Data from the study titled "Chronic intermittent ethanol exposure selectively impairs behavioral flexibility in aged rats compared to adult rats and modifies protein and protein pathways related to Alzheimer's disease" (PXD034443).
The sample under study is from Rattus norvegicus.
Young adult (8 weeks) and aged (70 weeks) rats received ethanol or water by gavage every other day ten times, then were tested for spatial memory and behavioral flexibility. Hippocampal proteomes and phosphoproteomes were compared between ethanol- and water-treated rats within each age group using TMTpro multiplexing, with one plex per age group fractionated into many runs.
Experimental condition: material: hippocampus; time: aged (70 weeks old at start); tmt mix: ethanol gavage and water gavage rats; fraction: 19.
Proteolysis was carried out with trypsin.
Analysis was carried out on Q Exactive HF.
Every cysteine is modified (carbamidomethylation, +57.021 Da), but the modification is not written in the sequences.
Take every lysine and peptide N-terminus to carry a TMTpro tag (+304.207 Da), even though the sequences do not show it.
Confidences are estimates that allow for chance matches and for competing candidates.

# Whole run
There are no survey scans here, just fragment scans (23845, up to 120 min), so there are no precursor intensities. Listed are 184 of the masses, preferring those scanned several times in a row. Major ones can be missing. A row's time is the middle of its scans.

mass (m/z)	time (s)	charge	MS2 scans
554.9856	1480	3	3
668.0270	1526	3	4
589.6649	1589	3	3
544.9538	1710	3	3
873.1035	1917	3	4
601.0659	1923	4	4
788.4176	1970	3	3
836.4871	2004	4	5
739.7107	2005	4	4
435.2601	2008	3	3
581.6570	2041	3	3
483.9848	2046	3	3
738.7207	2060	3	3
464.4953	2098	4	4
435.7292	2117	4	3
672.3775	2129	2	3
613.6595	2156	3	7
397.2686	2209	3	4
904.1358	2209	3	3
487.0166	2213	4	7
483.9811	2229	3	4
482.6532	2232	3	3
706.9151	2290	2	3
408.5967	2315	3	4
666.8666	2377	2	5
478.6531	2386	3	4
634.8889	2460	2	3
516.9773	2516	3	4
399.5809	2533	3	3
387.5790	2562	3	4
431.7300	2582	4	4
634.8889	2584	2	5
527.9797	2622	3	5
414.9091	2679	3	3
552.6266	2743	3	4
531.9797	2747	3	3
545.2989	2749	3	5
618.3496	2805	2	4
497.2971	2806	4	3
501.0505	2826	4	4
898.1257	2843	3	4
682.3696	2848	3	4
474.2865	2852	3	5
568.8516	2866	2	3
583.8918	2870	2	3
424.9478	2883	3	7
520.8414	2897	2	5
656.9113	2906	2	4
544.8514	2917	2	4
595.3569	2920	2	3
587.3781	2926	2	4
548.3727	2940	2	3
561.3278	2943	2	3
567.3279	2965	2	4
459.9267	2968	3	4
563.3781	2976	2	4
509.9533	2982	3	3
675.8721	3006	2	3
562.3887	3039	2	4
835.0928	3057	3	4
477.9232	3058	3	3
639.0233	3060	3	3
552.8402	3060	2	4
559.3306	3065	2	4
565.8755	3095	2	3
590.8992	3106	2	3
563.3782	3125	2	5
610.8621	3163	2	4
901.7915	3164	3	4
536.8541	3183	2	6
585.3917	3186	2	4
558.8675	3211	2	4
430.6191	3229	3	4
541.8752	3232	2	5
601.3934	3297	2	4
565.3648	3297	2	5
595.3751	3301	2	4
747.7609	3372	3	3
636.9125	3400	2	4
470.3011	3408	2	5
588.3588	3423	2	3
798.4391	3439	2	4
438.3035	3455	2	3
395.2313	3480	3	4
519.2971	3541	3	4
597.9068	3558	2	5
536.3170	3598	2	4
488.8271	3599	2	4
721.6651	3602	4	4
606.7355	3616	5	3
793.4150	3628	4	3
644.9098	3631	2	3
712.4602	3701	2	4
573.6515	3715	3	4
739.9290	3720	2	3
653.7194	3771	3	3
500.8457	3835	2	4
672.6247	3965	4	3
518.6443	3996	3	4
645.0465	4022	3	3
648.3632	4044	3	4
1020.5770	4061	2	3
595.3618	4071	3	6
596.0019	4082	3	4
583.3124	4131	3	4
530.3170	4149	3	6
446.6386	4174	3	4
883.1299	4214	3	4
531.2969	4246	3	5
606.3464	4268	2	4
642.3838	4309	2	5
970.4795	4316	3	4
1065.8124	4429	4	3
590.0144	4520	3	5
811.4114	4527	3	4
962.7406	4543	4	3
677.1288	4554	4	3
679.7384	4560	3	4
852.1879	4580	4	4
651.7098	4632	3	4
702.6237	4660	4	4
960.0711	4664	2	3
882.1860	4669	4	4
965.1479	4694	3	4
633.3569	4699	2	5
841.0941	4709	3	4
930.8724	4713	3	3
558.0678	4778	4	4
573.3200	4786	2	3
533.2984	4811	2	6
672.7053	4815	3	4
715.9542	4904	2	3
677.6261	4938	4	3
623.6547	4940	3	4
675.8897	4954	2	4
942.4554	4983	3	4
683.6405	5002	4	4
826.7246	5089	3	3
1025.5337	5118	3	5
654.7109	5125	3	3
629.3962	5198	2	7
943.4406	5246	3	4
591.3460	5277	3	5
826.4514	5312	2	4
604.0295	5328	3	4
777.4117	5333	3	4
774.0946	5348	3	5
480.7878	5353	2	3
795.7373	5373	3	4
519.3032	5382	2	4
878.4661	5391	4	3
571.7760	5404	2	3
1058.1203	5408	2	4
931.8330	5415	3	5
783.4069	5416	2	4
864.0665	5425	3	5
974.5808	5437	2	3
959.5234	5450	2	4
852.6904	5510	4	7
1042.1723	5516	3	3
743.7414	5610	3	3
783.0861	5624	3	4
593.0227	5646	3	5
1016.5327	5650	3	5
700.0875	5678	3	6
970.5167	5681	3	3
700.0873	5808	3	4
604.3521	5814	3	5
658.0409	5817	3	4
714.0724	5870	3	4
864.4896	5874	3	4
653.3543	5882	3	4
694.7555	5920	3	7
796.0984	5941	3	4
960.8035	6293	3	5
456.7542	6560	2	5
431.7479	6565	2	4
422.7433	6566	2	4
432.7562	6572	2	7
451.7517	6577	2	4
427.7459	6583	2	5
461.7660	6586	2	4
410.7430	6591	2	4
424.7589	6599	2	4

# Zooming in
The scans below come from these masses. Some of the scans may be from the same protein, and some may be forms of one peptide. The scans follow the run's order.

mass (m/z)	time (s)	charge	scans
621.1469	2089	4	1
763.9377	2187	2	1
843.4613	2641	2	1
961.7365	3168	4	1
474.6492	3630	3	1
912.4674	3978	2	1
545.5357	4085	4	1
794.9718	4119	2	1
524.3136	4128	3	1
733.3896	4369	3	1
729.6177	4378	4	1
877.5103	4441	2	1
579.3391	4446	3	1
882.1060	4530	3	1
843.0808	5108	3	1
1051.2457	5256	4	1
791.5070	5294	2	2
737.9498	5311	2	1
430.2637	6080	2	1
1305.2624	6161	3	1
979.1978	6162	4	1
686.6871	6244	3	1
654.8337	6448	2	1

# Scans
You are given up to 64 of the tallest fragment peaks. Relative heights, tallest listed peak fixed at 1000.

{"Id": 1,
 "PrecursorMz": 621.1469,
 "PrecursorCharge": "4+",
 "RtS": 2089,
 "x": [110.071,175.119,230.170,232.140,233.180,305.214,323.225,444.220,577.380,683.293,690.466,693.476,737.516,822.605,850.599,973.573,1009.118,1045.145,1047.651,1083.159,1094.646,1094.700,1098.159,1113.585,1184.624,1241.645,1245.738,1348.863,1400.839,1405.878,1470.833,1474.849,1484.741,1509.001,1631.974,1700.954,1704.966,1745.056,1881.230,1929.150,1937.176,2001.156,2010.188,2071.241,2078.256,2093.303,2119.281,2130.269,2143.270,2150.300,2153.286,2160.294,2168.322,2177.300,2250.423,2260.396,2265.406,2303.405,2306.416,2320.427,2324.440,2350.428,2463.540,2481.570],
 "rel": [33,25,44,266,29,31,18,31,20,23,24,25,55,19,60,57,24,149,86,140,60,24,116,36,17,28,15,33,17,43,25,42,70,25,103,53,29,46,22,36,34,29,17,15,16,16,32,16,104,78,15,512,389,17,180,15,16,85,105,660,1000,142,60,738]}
Top hit: KLPEKPKPN[Deamidated]GR [0.85]
Fragment annotation:
mz,ion
2481.57,parent
232.14,y2
2250.42,b9
1631.97,y9
850.60,b2
973.57,y6
737.52,b1
1745.06,y10
1405.88,y7
305.21,tag ion
444.22,y4
175.12,y1
1509.00,b5
822.61,a2

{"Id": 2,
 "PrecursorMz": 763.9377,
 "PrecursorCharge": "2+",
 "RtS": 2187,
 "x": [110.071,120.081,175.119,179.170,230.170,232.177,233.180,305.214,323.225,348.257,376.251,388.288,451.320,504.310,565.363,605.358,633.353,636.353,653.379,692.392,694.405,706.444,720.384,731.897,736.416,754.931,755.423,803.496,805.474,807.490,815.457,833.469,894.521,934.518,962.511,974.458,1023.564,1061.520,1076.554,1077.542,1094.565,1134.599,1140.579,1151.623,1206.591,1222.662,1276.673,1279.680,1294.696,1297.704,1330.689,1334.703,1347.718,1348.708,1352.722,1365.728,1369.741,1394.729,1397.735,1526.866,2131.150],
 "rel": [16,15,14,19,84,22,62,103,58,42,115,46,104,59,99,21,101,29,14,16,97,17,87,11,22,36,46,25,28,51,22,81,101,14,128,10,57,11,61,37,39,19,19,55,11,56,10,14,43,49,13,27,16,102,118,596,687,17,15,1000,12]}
Top hit: AQESLENK [0.99]
Fragment annotation:
mz,ion
1526.87,parent
962.51,b6
376.25,b1
451.32,y1
305.21,tag ion
894.52,y5
633.35,b3
565.36,y2
694.41,y3
720.38,b4
833.47,b5
1076.55,b7
504.31,b2
1023.56,y6
1151.62,y7
807.49,y4
755.42,parent-NH3++
348.26,a1
754.93,parent-H2O++
805.47,a5
815.46,b5-H2O
605.36,a3
1134.60,y7-NH3
692.39,a4
934.52,a6

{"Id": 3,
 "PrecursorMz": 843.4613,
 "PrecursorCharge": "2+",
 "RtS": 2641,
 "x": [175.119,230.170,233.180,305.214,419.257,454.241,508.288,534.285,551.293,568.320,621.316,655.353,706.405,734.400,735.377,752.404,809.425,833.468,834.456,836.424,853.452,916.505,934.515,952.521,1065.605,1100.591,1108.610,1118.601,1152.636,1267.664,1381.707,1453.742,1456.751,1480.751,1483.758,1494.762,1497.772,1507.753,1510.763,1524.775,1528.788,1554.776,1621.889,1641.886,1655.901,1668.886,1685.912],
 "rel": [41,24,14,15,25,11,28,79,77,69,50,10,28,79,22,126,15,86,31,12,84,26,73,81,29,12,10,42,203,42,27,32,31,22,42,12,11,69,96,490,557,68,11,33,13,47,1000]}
Top hit: NDSIVTPSPPQAR [0.99]
Fragment annotation:
mz,ion
1685.91,parent
1152.64,y11
752.40,y7
833.47,b5
853.45,y8
952.52,y9
534.29,b2
734.40,b4
551.29,y5-NH3
934.52,b6
568.32,y5
621.32,b3
1118.60,b8
1267.66,y12
175.12,y1
834.46,parent-H2O++
1065.61,y10
706.41,a4
916.51,b6-H2O
419.26,b1
735.38,y7-NH3
305.21,tag ion
836.42,y8-NH3
1494.76,b12-NH3
1100.59,b8-H2O
454.24,y4-NH3
655.35,y6

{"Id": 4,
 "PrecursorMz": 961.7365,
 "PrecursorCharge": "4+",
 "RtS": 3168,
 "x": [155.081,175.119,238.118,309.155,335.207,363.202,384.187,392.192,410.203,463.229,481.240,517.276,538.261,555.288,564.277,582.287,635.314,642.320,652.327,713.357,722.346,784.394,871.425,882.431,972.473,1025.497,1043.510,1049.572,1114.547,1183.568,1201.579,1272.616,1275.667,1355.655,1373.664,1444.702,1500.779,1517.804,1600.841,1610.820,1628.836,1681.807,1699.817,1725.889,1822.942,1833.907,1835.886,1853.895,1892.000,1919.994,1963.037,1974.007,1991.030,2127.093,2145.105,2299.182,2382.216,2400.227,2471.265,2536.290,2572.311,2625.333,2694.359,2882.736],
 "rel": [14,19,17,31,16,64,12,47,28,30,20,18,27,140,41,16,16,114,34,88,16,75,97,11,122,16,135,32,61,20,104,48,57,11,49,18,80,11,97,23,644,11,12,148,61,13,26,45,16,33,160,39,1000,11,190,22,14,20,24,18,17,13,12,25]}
Top hit: unknown

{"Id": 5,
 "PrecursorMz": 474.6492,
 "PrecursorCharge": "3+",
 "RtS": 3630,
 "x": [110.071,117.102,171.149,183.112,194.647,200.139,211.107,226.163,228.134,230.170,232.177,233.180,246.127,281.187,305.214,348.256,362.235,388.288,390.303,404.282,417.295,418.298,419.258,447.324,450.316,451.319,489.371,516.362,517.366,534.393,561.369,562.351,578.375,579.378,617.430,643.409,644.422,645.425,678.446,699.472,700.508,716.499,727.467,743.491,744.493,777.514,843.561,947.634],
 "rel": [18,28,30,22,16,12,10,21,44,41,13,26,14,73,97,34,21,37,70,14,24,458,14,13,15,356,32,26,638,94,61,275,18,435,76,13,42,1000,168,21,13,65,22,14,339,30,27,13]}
Top hit: LVQVVQK [0.99]
Fragment annotation:
mz,ion
645.43,b3
517.37,b2
418.30,b1
579.38,y2
451.32,y1
744.49,b4
562.35,y2-NH3
678.45,y3
305.21,tag ion
617.43,a3
390.30,a1
716.50,a4
561.37,y2-H2O
228.13,int. VQ
489.37,a2
777.51,y4
843.56,b5
727.47,b4-NH3
226.16,y1++
200.14,int. VQ-CO

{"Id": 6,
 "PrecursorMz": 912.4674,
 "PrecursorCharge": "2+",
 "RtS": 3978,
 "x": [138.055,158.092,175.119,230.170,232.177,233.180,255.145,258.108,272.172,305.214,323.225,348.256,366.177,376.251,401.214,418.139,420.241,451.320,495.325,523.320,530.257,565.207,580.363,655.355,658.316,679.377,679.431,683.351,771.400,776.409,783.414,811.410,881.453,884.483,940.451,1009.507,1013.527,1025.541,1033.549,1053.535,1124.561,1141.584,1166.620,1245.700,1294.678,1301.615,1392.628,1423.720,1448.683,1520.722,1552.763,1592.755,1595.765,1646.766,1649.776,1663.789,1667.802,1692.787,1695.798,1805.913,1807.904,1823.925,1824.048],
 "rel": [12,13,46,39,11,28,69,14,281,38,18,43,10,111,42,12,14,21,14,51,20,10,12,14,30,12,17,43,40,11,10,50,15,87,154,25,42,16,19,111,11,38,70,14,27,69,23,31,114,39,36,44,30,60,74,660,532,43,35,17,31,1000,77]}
Top hit: AFCQELLQEEPR [0.99]
Fragment annotation:
mz,ion
1823.93,parent
272.17,y2
940.45,b5
1448.68,y11
376.25,b1
1053.54,b6
884.48,y7
1166.62,b7
255.15,y2-NH3
1301.62,y10
523.32,b2
811.41,b4
175.12,y1
683.35,b3
348.26,a1
1013.53,y8
401.21,y3
771.40,y6
305.21,tag ion
1141.58,y9
1552.76,b10
1423.72,b9
658.32,y5
1294.68,b8
530.26,y4
1025.54,a6
495.33,a2
655.36,a3
158.09,y1-NH3
418.14,int. CQE
1124.56,y9-NH3
783.41,a4
565.21,int. FCQE

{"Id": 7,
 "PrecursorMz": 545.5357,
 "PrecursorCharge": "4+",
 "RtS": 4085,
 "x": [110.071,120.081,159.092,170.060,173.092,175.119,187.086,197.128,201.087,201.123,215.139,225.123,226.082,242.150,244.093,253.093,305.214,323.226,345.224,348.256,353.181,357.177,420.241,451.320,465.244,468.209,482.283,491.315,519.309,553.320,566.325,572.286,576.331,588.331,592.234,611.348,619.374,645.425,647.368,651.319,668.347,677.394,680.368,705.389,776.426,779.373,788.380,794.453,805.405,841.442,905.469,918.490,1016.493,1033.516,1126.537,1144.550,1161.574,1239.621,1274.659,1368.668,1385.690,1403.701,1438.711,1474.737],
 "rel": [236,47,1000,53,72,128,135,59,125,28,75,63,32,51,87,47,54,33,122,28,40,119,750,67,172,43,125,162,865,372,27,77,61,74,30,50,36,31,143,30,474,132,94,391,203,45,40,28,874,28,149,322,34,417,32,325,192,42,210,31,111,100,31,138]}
Top hit: DVWAELQDIHDAHGLR [0.99]
Fragment annotation:
mz,ion
159.09,immonium W
805.41,y7
519.31,b2
420.24,b1
668.35,y6
1033.52,y9
705.39,b3
553.32,y5
1144.55,y10-NH3
918.49,y8
110.07,immonium H
1274.66,y11
776.43,b4
1161.57,y10
491.32,a2
905.47,b5
1474.74,y13
677.39,a3
175.12,y1
201.09,int. AE
482.28,y4
345.22,y3
357.18,int. LQD
1385.69,y12-H2O
1403.70,y12
244.09,int. QD
572.29,y10-H2O++
173.09,int. AE-CO
305.21,tag ion
242.15,int. LQ
253.09,int. HD
788.38,y7-NH3
1016.49,y9-NH3
651.32,y6-NH3

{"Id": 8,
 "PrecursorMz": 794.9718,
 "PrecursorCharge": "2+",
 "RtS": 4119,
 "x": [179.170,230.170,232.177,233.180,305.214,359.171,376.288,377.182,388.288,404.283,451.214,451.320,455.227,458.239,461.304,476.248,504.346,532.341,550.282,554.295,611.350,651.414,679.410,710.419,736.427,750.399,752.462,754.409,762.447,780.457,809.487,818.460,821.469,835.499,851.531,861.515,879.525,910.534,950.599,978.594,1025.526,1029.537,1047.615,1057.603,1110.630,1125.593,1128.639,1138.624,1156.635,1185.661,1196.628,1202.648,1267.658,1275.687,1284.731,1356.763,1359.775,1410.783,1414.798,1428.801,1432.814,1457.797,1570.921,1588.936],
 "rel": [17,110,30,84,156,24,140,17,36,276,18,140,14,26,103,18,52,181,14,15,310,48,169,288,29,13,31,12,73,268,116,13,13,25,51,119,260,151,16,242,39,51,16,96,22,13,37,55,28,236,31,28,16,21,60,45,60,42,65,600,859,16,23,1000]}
Top hit: VGAFTVVCK [0.99]
Fragment annotation:
mz,ion
1588.94,parent
611.35,y2
710.42,y3
404.28,b1
780.46,b5
879.53,b6
978.59,b7
1185.66,y8
532.34,b3
679.41,b4
305.21,tag ion
910.53,y5
376.29,a1
451.32,y1
861.52,b6-H2O
809.49,y4
461.30,b2
1057.60,y6
762.45,b5-H2O
1138.62,b8
504.35,a3
851.53,a6
651.41,a4
1128.64,y7
752.46,a5
1110.63,y7-H2O
377.18,int. GAFT
950.60,a7

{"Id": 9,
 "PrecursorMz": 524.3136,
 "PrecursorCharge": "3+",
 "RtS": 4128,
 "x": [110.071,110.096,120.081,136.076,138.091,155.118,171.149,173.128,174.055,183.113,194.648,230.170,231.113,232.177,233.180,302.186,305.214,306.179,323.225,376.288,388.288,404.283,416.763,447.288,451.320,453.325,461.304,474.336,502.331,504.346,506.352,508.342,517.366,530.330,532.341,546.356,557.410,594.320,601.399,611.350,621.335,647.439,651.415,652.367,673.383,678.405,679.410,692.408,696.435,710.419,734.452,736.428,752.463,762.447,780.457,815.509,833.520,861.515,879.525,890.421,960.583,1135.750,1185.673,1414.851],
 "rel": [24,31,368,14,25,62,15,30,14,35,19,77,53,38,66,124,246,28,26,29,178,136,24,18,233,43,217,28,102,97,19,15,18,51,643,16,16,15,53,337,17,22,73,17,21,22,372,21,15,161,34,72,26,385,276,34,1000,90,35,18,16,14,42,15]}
Top hit: unidentified

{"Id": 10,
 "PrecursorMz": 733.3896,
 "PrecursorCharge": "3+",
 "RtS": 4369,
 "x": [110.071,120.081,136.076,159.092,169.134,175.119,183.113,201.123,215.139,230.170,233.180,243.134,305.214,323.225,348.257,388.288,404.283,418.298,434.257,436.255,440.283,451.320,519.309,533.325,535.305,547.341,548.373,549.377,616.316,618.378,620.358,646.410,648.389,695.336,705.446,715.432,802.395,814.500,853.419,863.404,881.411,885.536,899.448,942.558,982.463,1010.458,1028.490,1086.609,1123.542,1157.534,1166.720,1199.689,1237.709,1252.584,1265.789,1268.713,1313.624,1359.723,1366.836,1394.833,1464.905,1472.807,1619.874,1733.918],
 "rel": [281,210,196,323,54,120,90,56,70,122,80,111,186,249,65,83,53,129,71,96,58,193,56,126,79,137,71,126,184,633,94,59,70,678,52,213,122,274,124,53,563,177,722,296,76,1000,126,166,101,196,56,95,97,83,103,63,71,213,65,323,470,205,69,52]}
Top hit: LEAPVAGVEEPWGQQQR [0.99]
Fragment annotation:
mz,ion
899.45,y7
618.38,b3
159.09,immonium W
942.56,b7
814.50,b5
715.43,b4
1157.53,y9
305.21,tag ion
616.32,y5
885.54,b6
547.34,b2
418.30,b1
1028.49,y8
802.40,y6
175.12,y1
1313.62,y11

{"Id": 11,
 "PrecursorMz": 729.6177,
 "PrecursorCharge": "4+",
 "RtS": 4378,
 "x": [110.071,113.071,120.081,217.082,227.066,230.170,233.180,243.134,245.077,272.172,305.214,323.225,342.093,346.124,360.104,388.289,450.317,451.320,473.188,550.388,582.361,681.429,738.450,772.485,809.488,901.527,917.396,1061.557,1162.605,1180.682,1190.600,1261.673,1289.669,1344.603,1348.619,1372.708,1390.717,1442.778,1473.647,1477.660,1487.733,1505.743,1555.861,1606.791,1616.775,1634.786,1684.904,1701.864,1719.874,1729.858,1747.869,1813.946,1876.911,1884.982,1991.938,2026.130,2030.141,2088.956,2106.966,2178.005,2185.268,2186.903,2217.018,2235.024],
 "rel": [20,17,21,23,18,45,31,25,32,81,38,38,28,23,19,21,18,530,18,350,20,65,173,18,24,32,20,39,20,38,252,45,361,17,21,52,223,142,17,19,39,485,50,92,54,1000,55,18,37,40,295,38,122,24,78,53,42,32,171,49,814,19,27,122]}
Top hit: KPSSGDFDLEEALTGGADEDPR selected as M+1 [0.55]
Fragment annotation:
mz,ion
1442.78,b8
272.17,y2
1684.90,b10
1555.86,b9
305.21,tag ion
1180.68,b6
1813.95,b11
1884.98,b12
120.08,immonium F
917.40,y9

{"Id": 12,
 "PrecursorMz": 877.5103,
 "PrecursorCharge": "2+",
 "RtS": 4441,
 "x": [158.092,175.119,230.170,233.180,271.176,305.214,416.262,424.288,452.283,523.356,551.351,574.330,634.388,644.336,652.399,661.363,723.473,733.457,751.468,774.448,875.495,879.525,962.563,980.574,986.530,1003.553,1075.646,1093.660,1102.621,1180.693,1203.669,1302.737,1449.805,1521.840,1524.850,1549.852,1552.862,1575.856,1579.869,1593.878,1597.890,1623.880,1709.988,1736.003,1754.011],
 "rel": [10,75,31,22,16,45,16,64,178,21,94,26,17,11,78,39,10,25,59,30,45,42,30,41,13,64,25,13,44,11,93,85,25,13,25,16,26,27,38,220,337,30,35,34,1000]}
Top hit: FVTVQTISGTGALR [0.99]
Fragment annotation:
mz,ion
1754.01,parent
452.28,b1
551.35,b2
1203.67,y12
1302.74,y13
652.40,b3
175.12,y1
1003.55,y10
424.29,a1
751.47,b4
875.50,y9
305.21,tag ion
1102.62,y11
879.53,b5
980.57,b6
661.36,y7
962.56,b6-H2O
774.45,y8
574.33,y6
733.46,b4-H2O
1075.65,b7-H2O
523.36,a2
634.39,b3-H2O
271.18,y2-NH3
416.26,y4
1093.66,b7
986.53,y10-NH3
1180.69,b8
644.34,y7-NH3
723.47,a4
158.09,y1-NH3

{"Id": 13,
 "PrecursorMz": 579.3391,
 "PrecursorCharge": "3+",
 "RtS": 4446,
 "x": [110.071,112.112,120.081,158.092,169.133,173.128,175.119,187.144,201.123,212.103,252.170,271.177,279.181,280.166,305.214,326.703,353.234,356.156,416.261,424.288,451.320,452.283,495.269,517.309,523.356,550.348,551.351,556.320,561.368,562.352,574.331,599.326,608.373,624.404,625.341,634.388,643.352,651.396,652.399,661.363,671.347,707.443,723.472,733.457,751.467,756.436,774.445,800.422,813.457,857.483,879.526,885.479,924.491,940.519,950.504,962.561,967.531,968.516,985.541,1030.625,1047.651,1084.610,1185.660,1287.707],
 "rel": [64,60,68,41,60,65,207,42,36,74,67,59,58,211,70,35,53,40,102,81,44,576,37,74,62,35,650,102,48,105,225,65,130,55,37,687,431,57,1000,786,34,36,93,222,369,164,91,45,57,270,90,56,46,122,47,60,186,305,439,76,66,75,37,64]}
Top hit: not identified

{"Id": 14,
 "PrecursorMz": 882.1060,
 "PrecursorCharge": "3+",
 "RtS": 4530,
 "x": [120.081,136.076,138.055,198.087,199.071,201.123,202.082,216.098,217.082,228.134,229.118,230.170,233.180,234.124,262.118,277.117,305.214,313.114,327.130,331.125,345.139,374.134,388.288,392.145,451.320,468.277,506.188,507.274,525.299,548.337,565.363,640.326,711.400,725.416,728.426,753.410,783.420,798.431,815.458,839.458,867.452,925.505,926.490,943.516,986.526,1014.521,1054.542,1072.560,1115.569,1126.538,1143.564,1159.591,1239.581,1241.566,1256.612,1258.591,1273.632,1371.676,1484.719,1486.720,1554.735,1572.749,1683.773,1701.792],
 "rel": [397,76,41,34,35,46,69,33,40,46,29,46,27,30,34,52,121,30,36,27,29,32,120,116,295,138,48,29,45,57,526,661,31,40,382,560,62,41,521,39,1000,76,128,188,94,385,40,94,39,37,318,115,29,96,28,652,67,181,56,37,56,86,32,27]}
Top hit: YGDINFEDLNSEQSYNK [0.99]
Fragment annotation:
mz,ion
867.45,b5
640.33,b3
1258.59,b8
753.41,b4
565.36,y2
815.46,y4
120.08,immonium F
1014.52,b6
728.43,y3
1143.56,b7
451.32,y1
943.52,y5
1371.68,b9
468.28,b1
926.49,y5-NH3
305.21,tag ion
392.15,int. FED
1159.59,y7
1241.57,b8-NH3
1072.56,y6
986.53,a6
1572.75,b11
136.08,immonium Y
925.51,y5-H2O
202.08,int. NS
1273.63,y8
548.34,y2-NH3
1554.74,b11-H2O
1484.72,y10-NH3
277.12,int. FE
506.19,int. NFED
201.12,int. DI-CO
228.13,int. IN
525.30,b2
798.43,y4-NH3
217.08,int. SE
1054.54,y6-H2O
725.42,a4
839.46,a5
1115.57,a7
1126.54,b7-NH3
327.13,int. SEQ-H2O
199.07,int. SE-H2O
262.12,int. NF
198.09,int. QS-H2O
216.10,int. QS
1683.77,b12-H2O
374.13,int. FED-H2O
711.40,y3-NH3
313.11,int. NSE-H2O
234.12,int. NF-CO
345.14,int. SEQ
229.12,int. DI
1256.61,y8-NH3
331.13,int. NSE
1701.79,b12

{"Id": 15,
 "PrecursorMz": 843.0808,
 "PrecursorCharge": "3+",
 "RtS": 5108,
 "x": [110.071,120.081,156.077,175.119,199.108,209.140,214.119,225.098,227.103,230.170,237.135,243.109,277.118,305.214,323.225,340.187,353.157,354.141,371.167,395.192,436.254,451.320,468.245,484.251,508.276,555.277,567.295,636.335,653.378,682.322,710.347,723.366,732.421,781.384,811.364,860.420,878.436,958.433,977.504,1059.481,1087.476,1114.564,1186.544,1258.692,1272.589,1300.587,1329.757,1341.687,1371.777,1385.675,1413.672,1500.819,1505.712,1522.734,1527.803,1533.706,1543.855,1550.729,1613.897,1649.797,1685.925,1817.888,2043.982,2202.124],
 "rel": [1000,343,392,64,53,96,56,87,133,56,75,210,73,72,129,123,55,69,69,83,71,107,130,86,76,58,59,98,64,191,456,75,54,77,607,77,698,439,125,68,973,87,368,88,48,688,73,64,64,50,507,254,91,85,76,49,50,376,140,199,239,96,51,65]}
Top hit: MMDEFEVNIHVPAPELQSH [0.99]
Fragment annotation:
mz,ion
110.07,immonium H
1087.48,b6
878.44,y8
1300.59,b8
811.36,b4
1413.67,b9
710.35,y6
958.43,b5
156.08,y1
1550.73,b10
1186.54,b7
120.08,immonium F
243.11,y2
1649.80,b11
682.32,b3
227.10,int. PE
468.25,int. PELQ
977.50,y9
340.19,int. PEL
636.34,int. PAPELQ
1817.89,b13
209.14,int. HV-CO
1114.56,y10
225.10,y2-H2O
484.25,y4
1522.73,a10
395.19,int. PAPE
781.38,y7
860.42,y8-H2O
508.28,int. PAPEL
237.14,int. HV
277.12,int. EF
305.21,tag ion
436.25,b1
354.14,y3-NH3
371.17,y3
1059.48,a6
1341.69,y12
567.30,b2
555.28,int. PELQS
214.12,int. VN
353.16,y3-H2O
199.11,int. PE-CO
2043.98,b15
1385.68,a9
1533.71,b10-NH3
1272.59,a8

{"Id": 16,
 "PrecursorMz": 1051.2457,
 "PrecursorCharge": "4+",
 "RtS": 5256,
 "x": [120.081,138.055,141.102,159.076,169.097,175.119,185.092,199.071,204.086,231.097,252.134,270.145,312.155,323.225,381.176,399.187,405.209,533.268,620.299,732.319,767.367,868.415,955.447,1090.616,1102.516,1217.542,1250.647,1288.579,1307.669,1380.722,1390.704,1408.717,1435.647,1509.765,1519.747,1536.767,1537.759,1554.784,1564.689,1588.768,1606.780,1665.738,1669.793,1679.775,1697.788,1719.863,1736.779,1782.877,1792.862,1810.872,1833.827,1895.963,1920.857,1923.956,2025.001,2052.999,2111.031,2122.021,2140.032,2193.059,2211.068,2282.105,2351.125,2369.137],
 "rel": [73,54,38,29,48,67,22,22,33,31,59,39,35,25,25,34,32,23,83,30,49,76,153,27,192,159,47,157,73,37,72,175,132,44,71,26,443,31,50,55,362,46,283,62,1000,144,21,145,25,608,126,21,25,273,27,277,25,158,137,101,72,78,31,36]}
Top hit: GSRPLSTSCGTECILESAASPATEFADFSTFSQTER [0.99]
Fragment annotation:
mz,ion
1697.79,b13
1810.87,b14
1537.76,b12
1669.79,a13
2053.00,b16
1923.96,b15
1102.52,y9
1408.72,b11
1217.54,y10
2122.02,b17-H2O
1288.58,y11
955.45,y8
1782.88,a14
2140.03,b17
1435.65,y12
1833.83,y16
2193.06,b18-H2O
620.30,y5
2282.11,b19
868.42,y7
120.08,immonium F
1307.67,b10
1390.70,b11-H2O
2211.07,b18
1519.75,b12-H2O
175.12,y1
1679.78,b13-H2O
252.13,int. PAT-H2O
1564.69,y13
767.37,y6
169.10,int. PA
1250.65,b9
1665.74,y14
1509.77,a12
270.15,int. PAT
141.10,int. PA-CO
1380.72,a11
2369.14,b20
399.19,int. PATE
405.21,y3
231.10,int. TE
2351.13,b20-H2O
159.08,int. GT
2025.00,a16
1090.62,b8
1920.86,y17
1792.86,b14-H2O
533.27,y4
185.09,int. SP
1736.78,y15
1895.96,a15

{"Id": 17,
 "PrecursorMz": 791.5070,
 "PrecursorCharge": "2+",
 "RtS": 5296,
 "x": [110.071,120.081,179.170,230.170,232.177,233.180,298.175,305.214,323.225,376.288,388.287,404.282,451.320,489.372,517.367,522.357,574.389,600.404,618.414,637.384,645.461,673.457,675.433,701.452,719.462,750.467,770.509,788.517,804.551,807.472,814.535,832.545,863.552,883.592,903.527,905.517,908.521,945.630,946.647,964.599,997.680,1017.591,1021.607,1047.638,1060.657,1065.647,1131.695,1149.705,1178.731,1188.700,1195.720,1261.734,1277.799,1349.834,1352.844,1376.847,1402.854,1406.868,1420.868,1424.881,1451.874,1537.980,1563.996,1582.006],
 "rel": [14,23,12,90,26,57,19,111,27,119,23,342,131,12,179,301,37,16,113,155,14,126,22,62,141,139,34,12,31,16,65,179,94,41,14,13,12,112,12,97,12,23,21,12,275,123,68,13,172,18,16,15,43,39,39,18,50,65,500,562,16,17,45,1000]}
Top hit: VLTTLLDAK [0.99]
Fragment annotation:
mz,ion
1582.01,parent
404.28,b1
522.36,y2
1060.66,b7
517.37,b2
832.55,b5
1178.73,y8
637.38,y3
719.46,b4
750.47,y4
451.32,y1
1065.65,y7
376.29,a1
618.41,b3
945.63,b6
305.21,tag ion
964.60,y6
863.55,y5
1131.70,b8
814.54,b5-H2O
701.45,b4-H2O
804.55,a5
600.40,b3-H2O
1047.64,y7-H2O
489.37,a2

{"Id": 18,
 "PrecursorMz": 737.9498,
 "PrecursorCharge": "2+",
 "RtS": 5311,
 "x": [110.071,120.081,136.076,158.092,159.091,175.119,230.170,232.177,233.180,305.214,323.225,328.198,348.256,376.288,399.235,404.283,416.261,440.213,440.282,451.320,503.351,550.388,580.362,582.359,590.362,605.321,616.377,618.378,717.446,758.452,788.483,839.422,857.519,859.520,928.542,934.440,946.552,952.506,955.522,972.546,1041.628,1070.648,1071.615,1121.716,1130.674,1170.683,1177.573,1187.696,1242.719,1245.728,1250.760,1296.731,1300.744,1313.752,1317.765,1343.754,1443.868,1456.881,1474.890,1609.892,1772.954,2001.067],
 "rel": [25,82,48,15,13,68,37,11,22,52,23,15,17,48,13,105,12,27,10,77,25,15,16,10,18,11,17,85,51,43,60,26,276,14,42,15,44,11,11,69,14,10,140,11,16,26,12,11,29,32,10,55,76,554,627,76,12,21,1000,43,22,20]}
Top hit: VVDVAASLAGLR [0.99]
Fragment annotation:
mz,ion
1474.89,parent
857.52,y9
1071.62,y11
404.28,b1
618.38,b3
972.55,y10
175.12,y1
788.48,b5
305.21,tag ion
717.45,b4
376.29,a1
946.55,b7
758.45,y8
928.54,b7-H2O
503.35,b2
616.38,y6
1130.67,b9
158.09,y1-NH3
328.20,y3-NH3
859.52,b6
1041.63,b8-H2O
399.24,y4-NH3
416.26,y4
955.52,y10-NH3
1187.70,b10

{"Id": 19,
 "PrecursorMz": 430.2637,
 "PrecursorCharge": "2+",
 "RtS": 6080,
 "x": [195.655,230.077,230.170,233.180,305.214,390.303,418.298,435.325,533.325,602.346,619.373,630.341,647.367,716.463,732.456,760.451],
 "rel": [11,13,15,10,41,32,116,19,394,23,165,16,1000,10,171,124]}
Top hit: unknown

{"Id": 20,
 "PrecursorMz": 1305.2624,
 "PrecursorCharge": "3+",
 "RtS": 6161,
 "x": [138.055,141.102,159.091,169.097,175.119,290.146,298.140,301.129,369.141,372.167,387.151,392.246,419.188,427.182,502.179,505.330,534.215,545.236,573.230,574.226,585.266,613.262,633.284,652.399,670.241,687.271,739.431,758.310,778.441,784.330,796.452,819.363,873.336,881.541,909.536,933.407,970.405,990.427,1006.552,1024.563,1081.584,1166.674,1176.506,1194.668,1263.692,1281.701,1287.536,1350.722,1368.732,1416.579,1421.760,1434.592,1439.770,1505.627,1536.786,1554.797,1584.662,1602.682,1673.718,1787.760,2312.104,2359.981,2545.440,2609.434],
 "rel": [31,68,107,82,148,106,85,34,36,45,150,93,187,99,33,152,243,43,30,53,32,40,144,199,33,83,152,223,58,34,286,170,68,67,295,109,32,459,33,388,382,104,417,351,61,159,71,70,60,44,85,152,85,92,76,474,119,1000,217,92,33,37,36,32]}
Top hit: SIFSGIDGLSSADPSSDWNAPAEEWGNWVDEDR [0.99]
Fragment annotation:
mz,ion
1602.68,y13
1554.80,b13
990.43,y8
1176.51,y9
1024.56,b7
1081.58,b8
1194.67,b9
909.54,b6
796.45,b5
534.22,y4
1673.72,y14
652.40,b3
419.19,y3
819.36,y6
1281.70,b10
739.43,b4
505.33,b2
1434.59,y11
387.15,int. DPSS
175.12,y1
633.28,y5
1584.66,y13-H2O
933.41,y7
159.09,immonium W
290.15,y2
1166.67,a9
427.18,int. PAEE
392.25,b1
1505.63,y12
1787.76,y15
1439.77,b12
298.14,int. PAE
1421.76,b12-H2O
687.27,int. PSSDWN
169.10,int. AP
1536.79,b13-H2O
1287.54,y10-H2O
1350.72,b11-H2O
141.10,int. AP-CO
881.54,a6
1263.69,b10-H2O
1368.73,b11
778.44,b5-H2O
372.17,int. WNA
1416.58,y11-H2O
613.26,int. PAEEW
2359.98,y20
301.13,int. WN
2312.10,b20
1006.55,b7-H2O
573.23,int. PSSDW

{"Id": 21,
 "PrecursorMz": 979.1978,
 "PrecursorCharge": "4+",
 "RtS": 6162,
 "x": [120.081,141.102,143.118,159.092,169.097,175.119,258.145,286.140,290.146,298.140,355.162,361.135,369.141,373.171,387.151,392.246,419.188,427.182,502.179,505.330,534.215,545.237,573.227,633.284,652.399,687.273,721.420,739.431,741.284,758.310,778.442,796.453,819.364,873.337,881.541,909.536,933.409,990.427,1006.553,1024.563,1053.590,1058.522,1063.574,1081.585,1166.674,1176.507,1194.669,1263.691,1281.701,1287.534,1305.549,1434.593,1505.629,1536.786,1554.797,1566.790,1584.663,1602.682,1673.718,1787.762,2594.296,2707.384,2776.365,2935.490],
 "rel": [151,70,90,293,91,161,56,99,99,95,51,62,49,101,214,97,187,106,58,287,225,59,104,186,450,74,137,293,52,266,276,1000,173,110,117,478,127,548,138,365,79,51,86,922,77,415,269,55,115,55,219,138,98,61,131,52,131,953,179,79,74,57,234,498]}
The same neutral mass as scan 20, in a different charge state and at about the same time. Shared peaks include that scan's y7, y8, y9, y11, y12, y13, y14 and y15.
Top hit: SIFSGIDGLSSADPSSDWNAPAEEWGNWVDEDR [0.99]
Fragment annotation:
mz,ion
796.45,b5
1602.68,y13
1081.59,b8
990.43,y8
909.54,b6
652.40,b3
1176.51,y9
1024.56,b7
739.43,b4
159.09,immonium W
505.33,b2
778.44,b5-H2O
1194.67,b9
534.22,y4
1305.55,y10
387.15,int. DPSS
419.19,y3
633.28,y5
1673.72,y14
819.36,y6
175.12,y1
120.08,immonium F
1434.59,y11
1006.55,b7-H2O
721.42,b4-H2O
1554.80,b13
1584.66,y13-H2O
933.41,y7
881.54,a6
1281.70,b10
427.18,int. PAEE
573.23,int. PSSDW
373.17,int. SGID
286.14,int. GID
290.15,y2
1505.63,y12
392.25,b1
298.14,int. PAE
169.10,int. AP
1063.57,b8-H2O
1053.59,a8
1787.76,y15
1166.67,a9
687.27,int. PSSDWN
141.10,int. AP-CO
361.14,int. SSAD
1536.79,b13-H2O
258.15,int. SGI
1263.69,b10-H2O
1287.53,y10-H2O

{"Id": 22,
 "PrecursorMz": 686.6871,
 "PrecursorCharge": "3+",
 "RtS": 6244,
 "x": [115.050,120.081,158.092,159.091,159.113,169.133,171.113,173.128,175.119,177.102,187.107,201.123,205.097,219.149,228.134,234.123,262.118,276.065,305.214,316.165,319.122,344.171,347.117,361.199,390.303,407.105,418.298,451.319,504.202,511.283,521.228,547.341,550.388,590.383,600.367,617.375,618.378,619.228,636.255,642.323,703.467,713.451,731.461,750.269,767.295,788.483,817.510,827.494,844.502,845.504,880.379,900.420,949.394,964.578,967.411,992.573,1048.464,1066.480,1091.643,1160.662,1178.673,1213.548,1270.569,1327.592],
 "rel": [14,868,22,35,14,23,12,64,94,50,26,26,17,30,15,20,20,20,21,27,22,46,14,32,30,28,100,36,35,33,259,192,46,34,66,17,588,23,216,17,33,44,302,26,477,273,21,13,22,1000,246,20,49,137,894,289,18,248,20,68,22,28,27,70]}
Top hit: IEALGGFVSLMDCWR [0.99]
Fragment annotation:
mz,ion
845.50,b6
967.41,y7
120.08,immonium F
618.38,b3
767.30,y5
731.46,b4
992.57,b7
788.48,b5
521.23,y3
1066.48,y8
880.38,y6
636.26,y4
547.34,b2
964.58,a7
418.30,b1
175.12,y1
1327.59,y11
1160.66,b9-H2O
600.37,b3-H2O
173.13,int. SL-CO
177.10,int. GF-CO
949.39,y7-H2O
344.17,y2-NH3
713.45,b4-H2O
504.20,y3-NH3
159.09,immonium W
590.38,a3
703.47,a4
361.20,y2
390.30,a1
1213.55,y9
407.11,int. MDC
1270.57,y10
750.27,y5-NH3
201.12,int. SL
187.11,int. VS
619.23,y4-NH3
1178.67,b9
319.12,int. CW-CO
158.09,y1-NH3
817.51,a6
305.21,tag ion
262.12,int. GGF
276.07,int. DC
1091.64,b8
1048.46,y8-H2O
205.10,int. GF
228.13,int. LGG
115.05,int. GG
159.11,int. VS-CO
347.12,int. CW
827.49,b6-H2O
171.11,int. LG

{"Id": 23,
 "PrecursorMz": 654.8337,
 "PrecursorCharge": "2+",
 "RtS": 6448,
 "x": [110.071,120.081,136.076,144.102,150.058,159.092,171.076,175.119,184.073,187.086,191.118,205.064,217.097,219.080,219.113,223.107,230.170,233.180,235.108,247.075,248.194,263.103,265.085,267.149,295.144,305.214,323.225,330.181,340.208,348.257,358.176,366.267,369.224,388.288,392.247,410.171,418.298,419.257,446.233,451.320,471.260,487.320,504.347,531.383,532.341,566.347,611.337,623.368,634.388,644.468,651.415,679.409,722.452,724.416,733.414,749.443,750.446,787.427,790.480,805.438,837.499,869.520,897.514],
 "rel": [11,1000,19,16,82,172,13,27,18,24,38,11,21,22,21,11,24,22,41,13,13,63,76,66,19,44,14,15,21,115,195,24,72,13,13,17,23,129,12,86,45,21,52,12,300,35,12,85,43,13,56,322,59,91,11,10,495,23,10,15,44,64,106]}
Top hit: NLFAFFDM [0.99]
Fragment annotation:
mz,ion
120.08,immonium F
750.45,b4
679.41,b3
532.34,b2
419.26,b1
897.51,b5
150.06,y1
265.09,y2
267.15,int. FF-CO
869.52,a5
263.10,int. FD
722.45,a4
651.42,a3
504.35,a2
305.21,tag ion
235.11,int. FD-CO
191.12,int. FA-CO
219.11,int. FA
295.14,int. FF
410.17,int. FFD
247.08,y2-H2O
733.41,b4-NH3

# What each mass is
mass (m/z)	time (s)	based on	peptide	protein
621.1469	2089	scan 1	KLPEKPKPN[Deamidated]GR	Mtdh
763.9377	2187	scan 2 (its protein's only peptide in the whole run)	AQESLENK	Sfr1 (rests on one peptide)
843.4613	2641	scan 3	NDSIVTPSPPQAR	Mff
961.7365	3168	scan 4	unknown	-
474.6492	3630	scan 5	LVQVVQK	Sco2
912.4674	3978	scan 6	AFCQELLQEEPR	Rdh14
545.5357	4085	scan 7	DVWAELQDIHDAHGLR	Aftph
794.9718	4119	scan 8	VGAFTVVCK	Got2
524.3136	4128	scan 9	unknown	-
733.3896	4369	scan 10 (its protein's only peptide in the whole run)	LEAPVAGVEEPWGQQQR	Hexim1 (rests on one peptide)
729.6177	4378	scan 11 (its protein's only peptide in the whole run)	KPSSGDFDLEEALTGGADEDPR selected as M+1 (uncertain)	Cd99, if the peptide is right (rests on one peptide)
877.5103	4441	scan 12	FVTVQTISGTGALR	Got2
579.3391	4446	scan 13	unknown	-
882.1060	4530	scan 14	YGDINFEDLNSEQSYNK	Rdh14
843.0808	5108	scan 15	MMDEFEVNIHVPAPELQSH	Hdlbp
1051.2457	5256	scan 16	GSRPLSTSCGTECILESAASPATEFADFSTFSQTER	Aftph
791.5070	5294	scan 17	VLTTLLDAK	Ppm1f
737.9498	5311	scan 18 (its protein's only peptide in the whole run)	VVDVAASLAGLR	Zfand1 (rests on one peptide)
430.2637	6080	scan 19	unknown	-
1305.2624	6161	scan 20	SIFSGIDGLSSADPSSDWNAPAEEWGNWVDEDR	Mtdh
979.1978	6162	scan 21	SIFSGIDGLSSADPSSDWNAPAEEWGNWVDEDR	Mtdh
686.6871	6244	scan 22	IEALGGFVSLMDCWR	Ppm1f
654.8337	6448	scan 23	NLFAFFDM	Got2

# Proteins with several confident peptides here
- Scans 1, 20 and 21: 2 peptides of Metadherin (Mtdh, A0A8I6AJK9). These scans cover residues 247-257 and 470-502 of its 675 residues.
- Scans 6 and 14: 2 peptides of Retinol dehydrogenase 14 (Rdh14, A6HAN7). These scans cover residues 122-133 and 195-211 of its 334 residues.
- Scans 7 and 16: 2 peptides of Aftiphilin (Aftph, A0A8I5ZX25). These scans cover residues 208-243 and 697-712 of its 962 residues.
- Scans 8, 12 and 23: 3 peptides of Aspartate aminotransferase, mitochondrial (Got2, P00507). These scans cover residues 126-139, 237-244 and 288-296 of its 430 residues.
- Scans 17 and 22: 2 peptides of Protein phosphatase 1F (Ppm1f, Q9WVR7). These scans cover residues 111-119 and 299-313 of its 450 residues.